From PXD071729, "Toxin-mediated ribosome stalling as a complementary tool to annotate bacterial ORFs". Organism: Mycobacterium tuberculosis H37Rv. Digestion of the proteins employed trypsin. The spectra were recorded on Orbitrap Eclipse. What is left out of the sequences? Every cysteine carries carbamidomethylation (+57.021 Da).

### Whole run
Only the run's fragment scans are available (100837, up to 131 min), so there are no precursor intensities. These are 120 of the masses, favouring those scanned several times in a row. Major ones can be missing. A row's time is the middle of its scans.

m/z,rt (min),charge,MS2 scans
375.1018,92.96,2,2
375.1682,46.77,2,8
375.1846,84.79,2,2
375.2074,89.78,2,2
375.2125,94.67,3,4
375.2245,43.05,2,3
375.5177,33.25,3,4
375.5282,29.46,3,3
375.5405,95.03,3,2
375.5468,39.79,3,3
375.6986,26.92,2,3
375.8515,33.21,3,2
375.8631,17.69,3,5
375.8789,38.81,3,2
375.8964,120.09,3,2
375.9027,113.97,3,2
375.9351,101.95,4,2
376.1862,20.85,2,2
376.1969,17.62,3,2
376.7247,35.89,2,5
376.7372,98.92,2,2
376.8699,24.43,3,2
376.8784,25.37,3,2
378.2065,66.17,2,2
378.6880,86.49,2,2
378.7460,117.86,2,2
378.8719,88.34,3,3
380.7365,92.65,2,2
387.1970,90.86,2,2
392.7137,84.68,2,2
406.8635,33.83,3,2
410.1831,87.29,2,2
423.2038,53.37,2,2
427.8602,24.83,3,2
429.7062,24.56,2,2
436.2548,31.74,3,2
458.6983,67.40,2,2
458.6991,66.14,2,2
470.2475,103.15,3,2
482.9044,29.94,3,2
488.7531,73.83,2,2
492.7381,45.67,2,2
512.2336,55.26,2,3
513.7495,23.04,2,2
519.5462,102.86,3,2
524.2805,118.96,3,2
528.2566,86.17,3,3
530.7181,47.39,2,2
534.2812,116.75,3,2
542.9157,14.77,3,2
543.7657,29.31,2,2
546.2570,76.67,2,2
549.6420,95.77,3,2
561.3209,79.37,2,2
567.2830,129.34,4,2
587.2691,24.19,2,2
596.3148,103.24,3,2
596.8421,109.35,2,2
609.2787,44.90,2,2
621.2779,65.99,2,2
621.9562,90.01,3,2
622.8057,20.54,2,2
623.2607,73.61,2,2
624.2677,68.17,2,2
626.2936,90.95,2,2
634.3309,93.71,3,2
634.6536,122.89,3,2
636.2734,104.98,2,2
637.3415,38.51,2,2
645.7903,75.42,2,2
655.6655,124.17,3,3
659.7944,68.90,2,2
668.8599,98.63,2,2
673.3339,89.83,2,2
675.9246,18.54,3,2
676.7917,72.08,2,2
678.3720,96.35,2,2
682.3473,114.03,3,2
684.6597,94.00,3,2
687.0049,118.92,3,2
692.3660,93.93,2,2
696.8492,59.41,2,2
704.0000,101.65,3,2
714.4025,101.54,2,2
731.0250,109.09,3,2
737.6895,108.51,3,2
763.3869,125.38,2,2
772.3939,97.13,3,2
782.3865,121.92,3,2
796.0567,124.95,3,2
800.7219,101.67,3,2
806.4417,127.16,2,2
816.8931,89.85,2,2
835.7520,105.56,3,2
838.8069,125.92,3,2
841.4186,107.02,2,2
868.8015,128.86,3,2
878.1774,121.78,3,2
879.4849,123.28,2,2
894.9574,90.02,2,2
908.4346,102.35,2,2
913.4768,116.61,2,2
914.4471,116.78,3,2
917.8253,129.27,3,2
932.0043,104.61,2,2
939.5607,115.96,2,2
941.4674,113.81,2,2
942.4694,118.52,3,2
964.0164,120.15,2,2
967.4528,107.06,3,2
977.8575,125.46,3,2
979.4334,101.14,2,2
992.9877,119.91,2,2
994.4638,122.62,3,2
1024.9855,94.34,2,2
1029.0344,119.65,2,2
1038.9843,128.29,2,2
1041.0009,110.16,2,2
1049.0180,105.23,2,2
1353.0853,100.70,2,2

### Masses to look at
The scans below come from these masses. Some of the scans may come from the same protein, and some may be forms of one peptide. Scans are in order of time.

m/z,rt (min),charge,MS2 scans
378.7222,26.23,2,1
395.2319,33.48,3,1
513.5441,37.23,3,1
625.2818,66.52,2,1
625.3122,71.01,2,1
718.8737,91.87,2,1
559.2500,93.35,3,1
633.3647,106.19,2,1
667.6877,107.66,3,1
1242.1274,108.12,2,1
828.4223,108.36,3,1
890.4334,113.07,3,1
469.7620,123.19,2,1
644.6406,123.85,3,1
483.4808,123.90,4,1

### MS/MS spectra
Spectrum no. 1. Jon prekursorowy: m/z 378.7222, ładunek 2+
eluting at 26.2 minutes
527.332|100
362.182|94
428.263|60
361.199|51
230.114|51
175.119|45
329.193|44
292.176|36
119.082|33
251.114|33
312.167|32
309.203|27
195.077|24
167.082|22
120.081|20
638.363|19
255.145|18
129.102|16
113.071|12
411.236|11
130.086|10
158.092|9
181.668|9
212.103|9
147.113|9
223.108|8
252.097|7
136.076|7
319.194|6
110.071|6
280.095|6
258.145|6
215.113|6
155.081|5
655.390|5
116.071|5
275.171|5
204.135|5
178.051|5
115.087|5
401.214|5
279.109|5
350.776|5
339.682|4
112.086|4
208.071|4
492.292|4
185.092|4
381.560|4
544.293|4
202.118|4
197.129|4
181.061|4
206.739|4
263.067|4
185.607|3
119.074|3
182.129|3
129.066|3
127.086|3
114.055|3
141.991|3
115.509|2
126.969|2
Interpretation: TQVVGPR
Conf.: 99%
From: Deoxyguanosinetriphosphate triphosphohydrolase-like protein (dgt, P9WNY7)
Fragment assignments: 112.09 [immonium R-17], 127.09 [internal GP-28], 155.08 [internal GP], 158.09 [y1-17], 175.12 [y1], 202.12 [a2], 212.10 [b2-18], 230.11 [b2], 255.15 [y2-17], 312.17 [y3-17], 329.19 [y3], 411.24 [y4-17], 428.26 [y4], 527.33 [y5], 638.36 [y6-17], 655.39 [y6]

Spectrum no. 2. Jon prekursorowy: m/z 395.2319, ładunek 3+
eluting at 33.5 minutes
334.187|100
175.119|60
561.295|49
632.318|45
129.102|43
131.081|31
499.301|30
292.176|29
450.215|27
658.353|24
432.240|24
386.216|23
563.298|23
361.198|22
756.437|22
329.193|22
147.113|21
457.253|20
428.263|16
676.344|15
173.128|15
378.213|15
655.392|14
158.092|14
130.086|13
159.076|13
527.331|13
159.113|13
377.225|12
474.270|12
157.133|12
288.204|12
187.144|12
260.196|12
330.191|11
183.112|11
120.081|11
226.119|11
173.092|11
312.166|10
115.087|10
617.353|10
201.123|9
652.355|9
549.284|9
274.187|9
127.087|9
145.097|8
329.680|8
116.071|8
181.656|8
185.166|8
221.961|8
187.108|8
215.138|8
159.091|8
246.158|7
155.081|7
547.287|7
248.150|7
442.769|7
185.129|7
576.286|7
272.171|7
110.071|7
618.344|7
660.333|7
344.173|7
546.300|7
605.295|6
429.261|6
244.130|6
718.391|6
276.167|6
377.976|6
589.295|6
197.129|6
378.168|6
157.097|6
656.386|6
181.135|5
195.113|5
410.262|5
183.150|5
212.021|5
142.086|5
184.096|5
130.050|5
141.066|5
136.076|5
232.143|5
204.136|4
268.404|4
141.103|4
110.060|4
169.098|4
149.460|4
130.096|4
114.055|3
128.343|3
Relative to scan 1, the neutral mass is about 427.24 Da heavier. The peaks in common include scan 1's y1, y3, y4, y5 and y6.
Interpretation: LADKTQVVGPR
Conf.: 99%
From: Deoxyguanosinetriphosphate triphosphohydrolase-like protein (dgt, P9WNY7)
Fragment assignments: 157.13 [a2], 158.09 [y1-17], 175.12 [y1], 185.13 [b2], 272.17 [y2], 312.17 [y3-17], 329.19 [y3], 428.26 [y4], 442.77 [y8(2+)], 527.33 [y5], 655.39 [y6]

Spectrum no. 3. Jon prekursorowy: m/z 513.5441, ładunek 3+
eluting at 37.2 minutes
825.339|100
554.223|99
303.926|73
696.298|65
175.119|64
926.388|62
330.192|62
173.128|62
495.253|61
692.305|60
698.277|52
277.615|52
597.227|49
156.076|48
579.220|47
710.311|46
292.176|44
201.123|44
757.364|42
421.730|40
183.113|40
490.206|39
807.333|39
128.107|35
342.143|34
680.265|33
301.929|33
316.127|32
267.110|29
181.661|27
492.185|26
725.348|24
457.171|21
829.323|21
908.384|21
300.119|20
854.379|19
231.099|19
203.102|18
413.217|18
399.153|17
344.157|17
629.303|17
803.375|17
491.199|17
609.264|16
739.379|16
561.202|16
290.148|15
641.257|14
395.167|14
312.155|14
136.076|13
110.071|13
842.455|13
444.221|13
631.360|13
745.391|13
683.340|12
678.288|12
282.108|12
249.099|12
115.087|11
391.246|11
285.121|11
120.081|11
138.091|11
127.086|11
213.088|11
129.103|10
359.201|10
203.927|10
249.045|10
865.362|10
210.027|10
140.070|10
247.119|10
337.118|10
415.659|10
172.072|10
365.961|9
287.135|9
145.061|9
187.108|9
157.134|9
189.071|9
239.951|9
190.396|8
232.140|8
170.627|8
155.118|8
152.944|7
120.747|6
Interpretation: EHQDSIMGSPDGEH
Conf.: 99%
From: Cytochrome bc1 complex cytochrome b subunit (qcrB, P9WP37)
Fragment assignments: 110.07 [immonium H], 156.08 [y1], 249.10 [b2-18], 267.11 [b2], 277.62 [y5(2+)], 282.11 [internal SPD-18], 285.12 [y2], 300.12 [internal SPD], 342.14 [y3], 395.17 [b3], 399.15 [internal PDGE], 457.17 [y4], 492.19 [b4-18], 554.22 [y5], 579.22 [b5-18], 597.23 [b5], 641.26 [y6], 680.27 [y7-18], 692.31 [b6-18], 698.28 [y7], 710.31 [b6], 829.32 [y8]

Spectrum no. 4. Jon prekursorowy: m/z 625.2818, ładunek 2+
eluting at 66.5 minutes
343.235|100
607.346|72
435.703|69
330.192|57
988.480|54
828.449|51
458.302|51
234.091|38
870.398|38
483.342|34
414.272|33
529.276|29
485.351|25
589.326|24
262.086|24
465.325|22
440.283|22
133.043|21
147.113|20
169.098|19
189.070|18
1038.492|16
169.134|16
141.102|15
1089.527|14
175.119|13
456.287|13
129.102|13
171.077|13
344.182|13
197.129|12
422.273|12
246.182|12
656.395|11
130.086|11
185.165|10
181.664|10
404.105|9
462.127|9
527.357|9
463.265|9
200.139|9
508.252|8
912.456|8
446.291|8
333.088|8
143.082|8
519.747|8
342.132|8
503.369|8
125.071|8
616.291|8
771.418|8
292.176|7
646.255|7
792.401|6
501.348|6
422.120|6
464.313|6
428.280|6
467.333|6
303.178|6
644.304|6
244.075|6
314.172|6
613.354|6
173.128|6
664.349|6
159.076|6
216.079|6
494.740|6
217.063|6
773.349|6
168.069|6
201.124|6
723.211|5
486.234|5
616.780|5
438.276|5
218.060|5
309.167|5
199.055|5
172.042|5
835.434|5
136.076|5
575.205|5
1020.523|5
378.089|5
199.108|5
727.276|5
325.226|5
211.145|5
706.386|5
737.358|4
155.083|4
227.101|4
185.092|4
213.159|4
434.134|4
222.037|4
Interpretation: CTCGDELAPVK
Conf.: 99%
From: Metallothionein (mymT, P9WK09)
Fragment assignments: 129.10 [y1-18], 130.09 [y1-17], 133.04 [a1], 147.11 [y1], 234.09 [a2], 244.08 [b2-18], 246.18 [y2], 262.09 [b2], 314.17 [internal ELA], 325.23 [y3-18], 333.09 [internal CGD], 343.24 [y3], 404.11 [b3-18], 414.27 [y4], 422.12 [b3], 434.13 [internal TCGD], 462.13 [internal CGDE], 486.23 [y9-17(2+)], 494.74 [y9(2+)], 527.36 [y5], 656.40 [y6], 723.21 [b6], 828.45 [y8], 988.48 [y9], 1089.53 [y10]
Probable co-eluting peptide: LVPAPEDPEQR (2+), giving 175.12 [y1], 213.16 [b2], 303.18 [y2], 529.28 [y4], 607.35 [b6], 644.30 [y5], 773.35 [y6], 870.40 [y7], 1038.49 [y9]

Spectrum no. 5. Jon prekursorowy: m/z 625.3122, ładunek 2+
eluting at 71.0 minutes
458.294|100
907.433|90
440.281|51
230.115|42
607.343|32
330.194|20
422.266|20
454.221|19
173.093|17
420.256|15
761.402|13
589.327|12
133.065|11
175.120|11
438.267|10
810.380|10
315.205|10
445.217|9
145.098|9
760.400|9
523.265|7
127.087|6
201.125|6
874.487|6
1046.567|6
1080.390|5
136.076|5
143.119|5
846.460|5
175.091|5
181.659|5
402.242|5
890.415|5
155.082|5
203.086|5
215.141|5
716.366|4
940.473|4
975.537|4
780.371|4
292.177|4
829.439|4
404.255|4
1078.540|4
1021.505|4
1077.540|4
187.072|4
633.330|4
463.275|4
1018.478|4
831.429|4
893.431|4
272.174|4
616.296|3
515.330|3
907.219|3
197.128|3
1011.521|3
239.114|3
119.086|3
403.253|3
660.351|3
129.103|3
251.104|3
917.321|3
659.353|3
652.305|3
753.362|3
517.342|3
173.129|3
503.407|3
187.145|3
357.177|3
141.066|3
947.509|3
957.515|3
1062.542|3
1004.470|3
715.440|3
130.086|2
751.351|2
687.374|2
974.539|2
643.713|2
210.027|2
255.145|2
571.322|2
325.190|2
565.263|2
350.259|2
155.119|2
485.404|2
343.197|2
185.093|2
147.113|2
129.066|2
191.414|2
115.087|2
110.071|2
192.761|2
Interpretation: TAGLPGTEGQYR
Conf.: 99%
From: Deoxyguanosinetriphosphate triphosphohydrolase-like protein (dgt, P9WNY7)
Fragment assignments: 136.08 [immonium Y], 145.10 [a2], 155.08 [b2-18], 173.09 [b2], 175.12 [y1], 230.12 [b3], 315.21 [a4], 325.19 [b4-18], 343.20 [b4], 445.22 [y8-18(2+)], 454.22 [y8(2+)], 523.27 [y4], 652.31 [y5], 753.36 [y6], 810.38 [y7], 890.42 [y8-17], 907.43 [y8], 1077.54 [y10], 1078.54 [y10 M+1]

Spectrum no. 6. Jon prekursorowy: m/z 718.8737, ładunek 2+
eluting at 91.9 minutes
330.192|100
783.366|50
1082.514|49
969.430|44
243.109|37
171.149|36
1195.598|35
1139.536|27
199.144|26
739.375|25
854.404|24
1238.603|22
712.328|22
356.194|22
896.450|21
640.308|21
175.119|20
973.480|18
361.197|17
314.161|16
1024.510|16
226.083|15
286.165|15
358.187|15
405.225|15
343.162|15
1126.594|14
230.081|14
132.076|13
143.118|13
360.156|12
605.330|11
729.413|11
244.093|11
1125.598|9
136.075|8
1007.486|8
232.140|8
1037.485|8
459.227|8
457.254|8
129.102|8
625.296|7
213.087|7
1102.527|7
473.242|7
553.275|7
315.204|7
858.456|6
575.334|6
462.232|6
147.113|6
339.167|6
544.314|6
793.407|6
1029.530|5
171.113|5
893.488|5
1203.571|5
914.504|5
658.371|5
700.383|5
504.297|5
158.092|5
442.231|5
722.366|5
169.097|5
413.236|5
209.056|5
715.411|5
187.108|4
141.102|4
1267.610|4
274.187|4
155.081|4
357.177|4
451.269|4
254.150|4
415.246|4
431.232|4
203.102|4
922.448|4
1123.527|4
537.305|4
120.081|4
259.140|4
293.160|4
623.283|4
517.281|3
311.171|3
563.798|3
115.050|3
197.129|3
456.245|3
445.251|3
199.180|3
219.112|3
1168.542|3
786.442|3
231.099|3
Interpretation: VVVDQIASYTEGR
Conf.: 99%
From: Deoxyguanosinetriphosphate triphosphohydrolase-like protein (dgt, P9WNY7)
Fragment assignments: 136.08 [immonium Y], 158.09 [y1-17], 171.15 [a2], 175.12 [y1], 199.14 [b2], 232.14 [y2], 343.16 [internal VDQ], 357.18 [internal DQI], 442.23 [internal VVDQ], 456.25 [internal VDQI], 462.23 [y4], 625.30 [y5], 712.33 [y6], 783.37 [y7], 896.45 [y8], 1007.49 [y9-17], 1024.51 [y9], 1139.54 [y10], 1238.60 [y11]
Probable co-eluting peptide: NQLLDDVSGGYTR (2+), giving 243.11 [b2], 356.19 [b3], 553.28 [y5], 640.31 [y6], 739.38 [y7], 854.40 [y8], 969.43 [y9], 1082.51 [y10], 1195.60 [y11]

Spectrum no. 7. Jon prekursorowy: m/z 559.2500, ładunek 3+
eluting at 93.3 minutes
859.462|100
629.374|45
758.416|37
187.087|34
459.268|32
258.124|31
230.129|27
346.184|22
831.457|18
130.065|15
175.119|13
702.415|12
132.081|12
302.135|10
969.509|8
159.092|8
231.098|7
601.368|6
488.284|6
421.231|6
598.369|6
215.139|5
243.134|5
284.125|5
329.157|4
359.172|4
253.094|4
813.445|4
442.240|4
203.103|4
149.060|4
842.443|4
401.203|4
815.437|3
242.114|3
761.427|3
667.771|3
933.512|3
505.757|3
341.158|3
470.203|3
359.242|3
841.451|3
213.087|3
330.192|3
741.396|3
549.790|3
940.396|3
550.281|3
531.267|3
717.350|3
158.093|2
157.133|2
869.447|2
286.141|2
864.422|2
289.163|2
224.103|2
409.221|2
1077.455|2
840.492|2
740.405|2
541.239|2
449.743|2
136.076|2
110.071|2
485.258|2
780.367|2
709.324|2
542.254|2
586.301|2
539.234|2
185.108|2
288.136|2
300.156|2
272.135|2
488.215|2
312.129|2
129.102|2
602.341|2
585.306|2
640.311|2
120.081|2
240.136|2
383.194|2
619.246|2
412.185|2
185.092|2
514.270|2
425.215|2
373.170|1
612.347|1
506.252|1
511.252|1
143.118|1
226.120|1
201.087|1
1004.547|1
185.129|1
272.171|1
Interpretation: IEVPCHCAGAGDAYR
Conf.: 90%
From: Metallothionein (mymT, P9WK09)
Fragment assignments: 110.07 [immonium H], 136.08 [immonium Y], 158.09 [y1-17], 175.12 [y1], 215.14 [a2], 243.13 [b2], 409.22 [y3], 539.23 [y10(2+)], 619.25 [y11(2+)], 667.77 [y12(2+)], 709.32 [y7], 780.37 [y8], 940.40 [y9], 1077.46 [y10]
Probable co-eluting peptide: AWTEAVIGNR (2+), giving 258.12 [b2], 289.16 [y2], 346.18 [y3], 359.17 [b3], 459.27 [y4], 488.22 [b4], 629.37 [y6], 758.42 [y7], 859.46 [y8]

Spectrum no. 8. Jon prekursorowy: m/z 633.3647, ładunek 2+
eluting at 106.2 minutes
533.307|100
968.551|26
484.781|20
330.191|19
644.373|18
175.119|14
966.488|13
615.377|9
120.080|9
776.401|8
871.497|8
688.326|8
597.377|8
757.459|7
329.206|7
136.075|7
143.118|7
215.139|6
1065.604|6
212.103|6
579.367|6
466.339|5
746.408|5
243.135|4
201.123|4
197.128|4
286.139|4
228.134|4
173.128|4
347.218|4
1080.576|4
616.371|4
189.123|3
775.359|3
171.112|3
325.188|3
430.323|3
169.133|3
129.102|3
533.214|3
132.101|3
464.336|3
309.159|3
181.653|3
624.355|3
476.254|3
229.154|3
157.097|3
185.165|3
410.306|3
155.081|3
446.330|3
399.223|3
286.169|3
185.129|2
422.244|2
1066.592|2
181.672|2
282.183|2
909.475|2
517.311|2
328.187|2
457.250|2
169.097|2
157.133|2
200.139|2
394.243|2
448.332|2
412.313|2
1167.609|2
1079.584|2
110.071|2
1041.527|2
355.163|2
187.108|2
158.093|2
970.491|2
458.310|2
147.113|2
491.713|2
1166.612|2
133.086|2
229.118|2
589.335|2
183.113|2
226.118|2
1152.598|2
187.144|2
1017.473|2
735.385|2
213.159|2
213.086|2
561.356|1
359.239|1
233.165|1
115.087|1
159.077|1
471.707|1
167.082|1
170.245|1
Interpretation: LSPPNIGEVLAR
Conf.: 99%
From: Cytochrome bc1 complex cytochrome b subunit (qcrB, P9WP37)
Fragment assignments: 157.13 [internal LA-28], 158.09 [y1-17], 173.13 [a2], 175.12 [y1], 183.11 [b2-18], 185.13 [internal LA], 185.17 [internal VL-28], 200.14 [internal NI-28], 201.12 [b2], 212.10 [internal PN], 213.16 [internal VL], 228.13 [internal NI], 229.12 [internal EV], 325.19 [internal PNI], 359.24 [y3], 458.31 [y4], 484.78 [y9(2+)], 533.31 [y10(2+)], 624.36 [prec-18(2+)], 644.37 [y6], 757.46 [y7], 871.50 [y8], 968.55 [y9], 1065.60 [y10]
Probable co-eluting peptide: AVDLVLVAVNQSPDVSDR (3+), giving 171.11 [b2], 286.14 [b3], 399.22 [b4], 688.33 [y6], 775.36 [y7]

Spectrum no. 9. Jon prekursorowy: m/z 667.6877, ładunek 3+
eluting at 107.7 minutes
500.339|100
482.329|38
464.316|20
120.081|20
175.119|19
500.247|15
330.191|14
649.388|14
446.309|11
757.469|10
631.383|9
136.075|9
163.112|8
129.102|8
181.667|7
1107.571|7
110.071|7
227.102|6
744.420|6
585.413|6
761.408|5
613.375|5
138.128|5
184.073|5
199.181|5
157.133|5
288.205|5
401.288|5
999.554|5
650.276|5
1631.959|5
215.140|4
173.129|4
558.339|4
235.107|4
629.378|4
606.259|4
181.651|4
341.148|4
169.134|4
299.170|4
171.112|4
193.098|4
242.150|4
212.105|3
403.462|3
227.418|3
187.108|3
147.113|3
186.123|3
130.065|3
Interpretation: unidentified

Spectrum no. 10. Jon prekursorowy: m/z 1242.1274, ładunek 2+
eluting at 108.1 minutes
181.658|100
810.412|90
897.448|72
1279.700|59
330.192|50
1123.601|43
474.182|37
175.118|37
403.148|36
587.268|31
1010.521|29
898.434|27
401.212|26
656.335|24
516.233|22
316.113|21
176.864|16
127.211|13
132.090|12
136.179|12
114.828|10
Interpretation: LSDEAAVAGQFDGVLLSPGPGTPER
Conf.: 90%
From: Anthranilate synthase component 2 (trpG, P9WN35)
Fragment assignments: 175.12 [y1], 316.11 [internal DEA], 401.21 [y3], 403.15 [internal SDEA], 516.23 [b5], 587.27 [b6], 656.34 [y6], 810.41 [y8], 897.45 [y9], 1010.52 [y10], 1123.60 [y11], 1279.70 [y13]

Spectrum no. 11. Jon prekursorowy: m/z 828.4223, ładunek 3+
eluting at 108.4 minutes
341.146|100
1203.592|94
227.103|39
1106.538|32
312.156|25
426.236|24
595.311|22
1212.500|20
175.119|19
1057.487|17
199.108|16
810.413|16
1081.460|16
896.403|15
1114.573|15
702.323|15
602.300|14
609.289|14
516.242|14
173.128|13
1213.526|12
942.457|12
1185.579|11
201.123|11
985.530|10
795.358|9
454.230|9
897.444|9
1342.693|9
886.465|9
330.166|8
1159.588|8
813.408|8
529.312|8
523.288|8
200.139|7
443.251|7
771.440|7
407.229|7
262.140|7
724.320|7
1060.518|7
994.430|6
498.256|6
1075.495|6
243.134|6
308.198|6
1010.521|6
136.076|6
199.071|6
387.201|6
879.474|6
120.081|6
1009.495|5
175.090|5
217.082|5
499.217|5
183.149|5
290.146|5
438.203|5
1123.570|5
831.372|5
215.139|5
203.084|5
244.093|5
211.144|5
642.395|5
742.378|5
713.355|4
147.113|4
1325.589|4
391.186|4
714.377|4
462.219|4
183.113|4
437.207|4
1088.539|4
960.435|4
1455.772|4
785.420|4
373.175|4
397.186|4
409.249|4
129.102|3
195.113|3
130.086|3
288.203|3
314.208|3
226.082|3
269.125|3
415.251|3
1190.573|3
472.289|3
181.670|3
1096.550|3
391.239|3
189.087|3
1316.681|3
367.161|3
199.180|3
Same neutral mass as scan 10, at another charge and at about the same time. Recurring here: that scan's y1, y8, y9 and y10.
Interpretation: LSDEAAVAGQFDGVLLSPGPGTPER
Conf.: 85%
From: Anthranilate synthase component 2 (trpG, P9WN35)
Fragment assignments: 120.08 [immonium F], 173.13 [a2], 175.12 [y1], 183.11 [b2-18], 201.12 [b2], 713.36 [y7], 810.41 [y8], 897.44 [y9], 942.46 [b10], 1010.52 [y10], 1185.58 [y24(2+)]
Probable co-eluting peptide: TVIEVEVDEIGPSLR (2+), giving 288.20 [y2], 314.21 [b3], 443.25 [b4], 472.29 [y4], 529.31 [y5], 642.40 [y6], 771.44 [y7], 886.47 [y8], 985.53 [y9], 1114.57 [y10], 1342.69 [y12], 1455.77 [y13]

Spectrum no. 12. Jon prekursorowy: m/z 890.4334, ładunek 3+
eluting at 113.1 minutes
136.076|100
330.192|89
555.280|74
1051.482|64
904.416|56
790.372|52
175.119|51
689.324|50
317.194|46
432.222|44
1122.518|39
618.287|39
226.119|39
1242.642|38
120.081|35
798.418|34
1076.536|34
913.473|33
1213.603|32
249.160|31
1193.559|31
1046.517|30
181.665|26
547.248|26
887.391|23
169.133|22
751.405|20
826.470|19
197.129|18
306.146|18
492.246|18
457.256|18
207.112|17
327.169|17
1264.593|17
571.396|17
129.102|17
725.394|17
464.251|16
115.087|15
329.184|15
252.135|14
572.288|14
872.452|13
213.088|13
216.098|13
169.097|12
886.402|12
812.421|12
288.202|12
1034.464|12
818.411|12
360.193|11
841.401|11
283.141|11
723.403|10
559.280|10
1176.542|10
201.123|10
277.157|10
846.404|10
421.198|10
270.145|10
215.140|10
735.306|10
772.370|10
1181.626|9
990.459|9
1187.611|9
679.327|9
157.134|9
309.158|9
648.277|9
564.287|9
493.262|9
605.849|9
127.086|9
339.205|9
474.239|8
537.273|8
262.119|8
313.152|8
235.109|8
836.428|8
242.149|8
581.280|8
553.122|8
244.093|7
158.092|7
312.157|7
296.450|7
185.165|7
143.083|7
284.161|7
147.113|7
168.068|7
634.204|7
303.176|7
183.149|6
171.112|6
Interpretation: LYSGAPQTLDPVYAAAFNTAADDAAR
Conf.: 99%
From: Deoxyguanosinetriphosphate triphosphohydrolase-like protein (dgt, P9WNY7)
Fragment assignments: 115.09 [internal AA-28], 120.08 [immonium F], 136.08 [immonium Y], 143.08 [internal AA], 158.09 [y1-17], 169.10 [internal AP], 169.13 [internal PV-28], 175.12 [y1], 197.13 [internal PV], 207.11 [internal YA-28], 213.09 [internal DP], 215.14 [internal TL], 216.10 [internal NT], 226.12 [internal PQ], 235.11 [internal YA], 249.16 [a2], 262.12 [internal FN], 277.16 [b2], 306.15 [internal YAA], 309.16 [internal PQT-18], 312.16 [internal DPV], 313.15 [internal SGAP], 317.19 [y3], 327.17 [internal PQT], 360.19 [internal PVY], 432.22 [y4], 464.25 [a5], 474.24 [b5-18], 492.25 [b5], 547.25 [y5], 555.28 [internal PQTLD], 618.29 [y6], 689.32 [y7], 772.37 [y8-18], 790.37 [y8], 818.41 [b8], 886.40 [y9-18], 887.39 [y9-17], 904.42 [y9], 913.47 [b9-18], 1034.46 [y10-17], 1046.52 [b10], 1051.48 [y10], 1122.52 [y11], 1176.54 [y12-17], 1193.56 [y12], 1242.64 [b12], 1264.59 [y13]

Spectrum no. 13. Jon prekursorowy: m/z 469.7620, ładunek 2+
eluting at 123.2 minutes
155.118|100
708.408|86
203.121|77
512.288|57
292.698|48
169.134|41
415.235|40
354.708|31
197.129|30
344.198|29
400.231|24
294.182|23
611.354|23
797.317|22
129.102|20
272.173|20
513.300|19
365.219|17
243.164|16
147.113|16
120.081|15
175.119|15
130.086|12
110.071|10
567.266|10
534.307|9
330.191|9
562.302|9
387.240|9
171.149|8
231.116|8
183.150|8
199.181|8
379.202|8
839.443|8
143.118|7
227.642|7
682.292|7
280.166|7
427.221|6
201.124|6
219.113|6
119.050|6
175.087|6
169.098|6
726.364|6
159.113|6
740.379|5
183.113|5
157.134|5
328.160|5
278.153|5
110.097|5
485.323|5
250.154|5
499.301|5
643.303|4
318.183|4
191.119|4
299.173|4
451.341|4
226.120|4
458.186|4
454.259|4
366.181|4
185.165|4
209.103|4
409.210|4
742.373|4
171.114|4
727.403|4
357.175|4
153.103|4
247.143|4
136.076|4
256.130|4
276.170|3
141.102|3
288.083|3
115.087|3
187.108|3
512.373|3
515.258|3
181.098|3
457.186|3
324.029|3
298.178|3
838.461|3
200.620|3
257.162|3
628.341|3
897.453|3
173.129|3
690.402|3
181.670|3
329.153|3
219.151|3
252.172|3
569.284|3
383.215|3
Interpretation: VMPVFAFK
Conf.: 99%
From: Cytochrome bc1 complex cytochrome b subunit (qcrB, P9WP37)
Fragment assignments: 120.08 [immonium F], 129.10 [y1-18], 130.09 [y1-17], 147.11 [y1], 203.12 [a2], 231.12 [b2], 276.17 [y2-18], 294.18 [y2], 318.18 [internal VFA], 344.20 [internal PVF], 354.71 [y6(2+)], 365.22 [y3], 366.18 [internal FAF], 415.24 [internal PVFA], 512.29 [y4], 562.30 [internal PVFAF], 611.35 [y5], 708.41 [y6], 839.44 [y7]

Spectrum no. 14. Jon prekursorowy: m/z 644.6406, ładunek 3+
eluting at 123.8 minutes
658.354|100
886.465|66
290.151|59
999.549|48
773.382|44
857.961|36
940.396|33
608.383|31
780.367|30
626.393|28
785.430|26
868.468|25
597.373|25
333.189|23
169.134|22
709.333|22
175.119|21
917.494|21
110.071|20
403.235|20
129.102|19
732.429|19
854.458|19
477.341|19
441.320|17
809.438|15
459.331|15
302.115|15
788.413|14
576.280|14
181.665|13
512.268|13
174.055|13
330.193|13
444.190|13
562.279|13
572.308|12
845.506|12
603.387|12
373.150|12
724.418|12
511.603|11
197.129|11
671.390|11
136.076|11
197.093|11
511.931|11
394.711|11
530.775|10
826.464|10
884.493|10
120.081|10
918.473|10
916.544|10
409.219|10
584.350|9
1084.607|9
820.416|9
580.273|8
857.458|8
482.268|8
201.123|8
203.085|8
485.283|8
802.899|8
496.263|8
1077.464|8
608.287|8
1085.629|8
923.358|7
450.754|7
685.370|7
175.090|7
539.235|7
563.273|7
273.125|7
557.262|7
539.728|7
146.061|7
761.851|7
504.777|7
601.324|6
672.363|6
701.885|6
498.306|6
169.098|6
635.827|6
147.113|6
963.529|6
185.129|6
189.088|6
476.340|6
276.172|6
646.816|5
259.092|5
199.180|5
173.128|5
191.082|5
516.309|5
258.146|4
Interpretation: VRIEVPCHCAGAGDAYR via the M+1 peak
Conf.: 99%
From: Metallothionein (mymT, P9WK09)
Fragment assignments: 110.07 [immonium H], 120.08 [b2-17(2+)], 136.08 [immonium Y], 175.12 [y1], 409.22 [y3], 496.26 [b8(2+)], 498.31 [b4], 539.24 [y10(2+)], 576.28 [b9(2+)], 597.37 [b5], 709.33 [y7], 761.85 [b14(2+)], 780.37 [y8], 826.46 [a7], 854.46 [b7], 940.40 [y9], 1077.46 [y10]

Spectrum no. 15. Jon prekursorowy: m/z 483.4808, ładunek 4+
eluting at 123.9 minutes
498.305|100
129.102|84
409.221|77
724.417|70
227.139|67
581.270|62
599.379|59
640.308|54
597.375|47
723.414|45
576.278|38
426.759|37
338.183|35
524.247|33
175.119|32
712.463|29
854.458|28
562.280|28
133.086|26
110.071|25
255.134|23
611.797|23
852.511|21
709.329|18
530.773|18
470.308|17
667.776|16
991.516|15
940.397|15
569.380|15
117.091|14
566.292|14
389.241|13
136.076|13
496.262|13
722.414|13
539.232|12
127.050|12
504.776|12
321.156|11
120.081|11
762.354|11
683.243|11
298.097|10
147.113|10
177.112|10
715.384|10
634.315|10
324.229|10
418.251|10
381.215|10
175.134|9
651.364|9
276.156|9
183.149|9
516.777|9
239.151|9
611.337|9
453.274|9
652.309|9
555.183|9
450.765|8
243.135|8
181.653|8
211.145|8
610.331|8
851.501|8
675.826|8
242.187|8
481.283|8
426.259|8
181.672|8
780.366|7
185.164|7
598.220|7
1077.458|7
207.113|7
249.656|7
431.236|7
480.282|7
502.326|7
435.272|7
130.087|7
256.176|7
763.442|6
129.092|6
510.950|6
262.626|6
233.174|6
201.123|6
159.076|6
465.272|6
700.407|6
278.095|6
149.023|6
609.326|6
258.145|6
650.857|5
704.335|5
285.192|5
Compared with scan 7, this peptide measures about 255.17 Da heavier. Shared peaks include that scan's y1, y3, y7, y8, y9, y10, y10(2+) and y12(2+). Moved by the same mass: scan 7's b2 to 498.31 (b4 here).
Interpretation: VRIEVPCHCAGAGDAYR
Conf.: 99%
From: Metallothionein (mymT, P9WK09)
Fragment assignments: 110.07 [immonium H], 120.08 [b2-17(2+)], 136.08 [immonium Y], 175.12 [y1], 239.15 [b2-17], 243.14 [internal IE], 249.66 [b4(2+)], 256.18 [b2], 262.63 [y4(2+)], 298.10 [internal CH], 321.16 [y2-17], 338.18 [y2], 409.22 [y3], 470.31 [a4], 481.28 [b4-17], 496.26 [b8(2+)], 498.31 [b4], 524.25 [y4], 539.23 [y10(2+)], 555.18 [internal PCHC], 569.38 [a5], 576.28 [b9(2+)], 581.27 [y5], 597.38 [b5], 611.80 [b10(2+)], 640.31 [b11(2+)], 652.31 [y6], 667.78 [y12(2+)], 675.83 [b12(2+)], 683.24 [internal PCHCAG], 704.34 [b13(2+)], 709.33 [y7], 762.35 [y8-18], 780.37 [y8], 854.46 [b7], 940.40 [y9], 991.52 [b8], 1077.46 [y10]
Probable co-eluting peptide: IKLEVSFK (2+), giving 147.11 [y1], 242.19 [b2], 381.22 [y3], 480.28 [y4], 609.33 [y5], 722.41 [y6]

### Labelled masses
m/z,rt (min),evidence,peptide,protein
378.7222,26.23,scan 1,TQVVGPR,dgt
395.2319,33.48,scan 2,LADKTQVVGPR,dgt
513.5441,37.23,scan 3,EHQDSIMGSPDGEH,qcrB
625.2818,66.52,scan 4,CTCGDELAPVK,mymT
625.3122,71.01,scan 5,TAGLPGTEGQYR,dgt
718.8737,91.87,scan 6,VVVDQIASYTEGR,dgt
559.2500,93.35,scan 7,IEVPCHCAGAGDAYR,mymT
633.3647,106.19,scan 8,LSPPNIGEVLAR,qcrB
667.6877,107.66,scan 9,no label,-
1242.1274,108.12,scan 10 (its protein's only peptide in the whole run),LSDEAAVAGQFDGVLLSPGPGTPER,trpG (rests on one peptide)
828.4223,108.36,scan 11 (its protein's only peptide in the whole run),LSDEAAVAGQFDGVLLSPGPGTPER,trpG (rests on one peptide)
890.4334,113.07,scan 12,LYSGAPQTLDPVYAAAFNTAADDAAR,dgt
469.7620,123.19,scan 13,VMPVFAFK,qcrB
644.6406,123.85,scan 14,VRIEVPCHCAGAGDAYR via the M+1 peak,mymT
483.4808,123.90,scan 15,VRIEVPCHCAGAGDAYR,mymT

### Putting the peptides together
- Scans 1, 2, 5, 6 and 12: 5 peptides of Deoxyguanosinetriphosphate triphosphohydrolase-like protein (dgt, P9WNY7). These scans cover residues 24-35, 54-64, 374-399 and 402-414 of its 431 residues.
- Scans 3, 8 and 13: 3 peptides of Cytochrome bc1 complex cytochrome b subunit (qcrB, P9WP37). These scans cover residues 5-16, 258-265 and 536-549 of its 549 residues.
- Scans 4, 7, 14 and 15: 3 peptides of Metallothionein (mymT, P9WK09). These scans cover residues 26-53 of its 53 residues.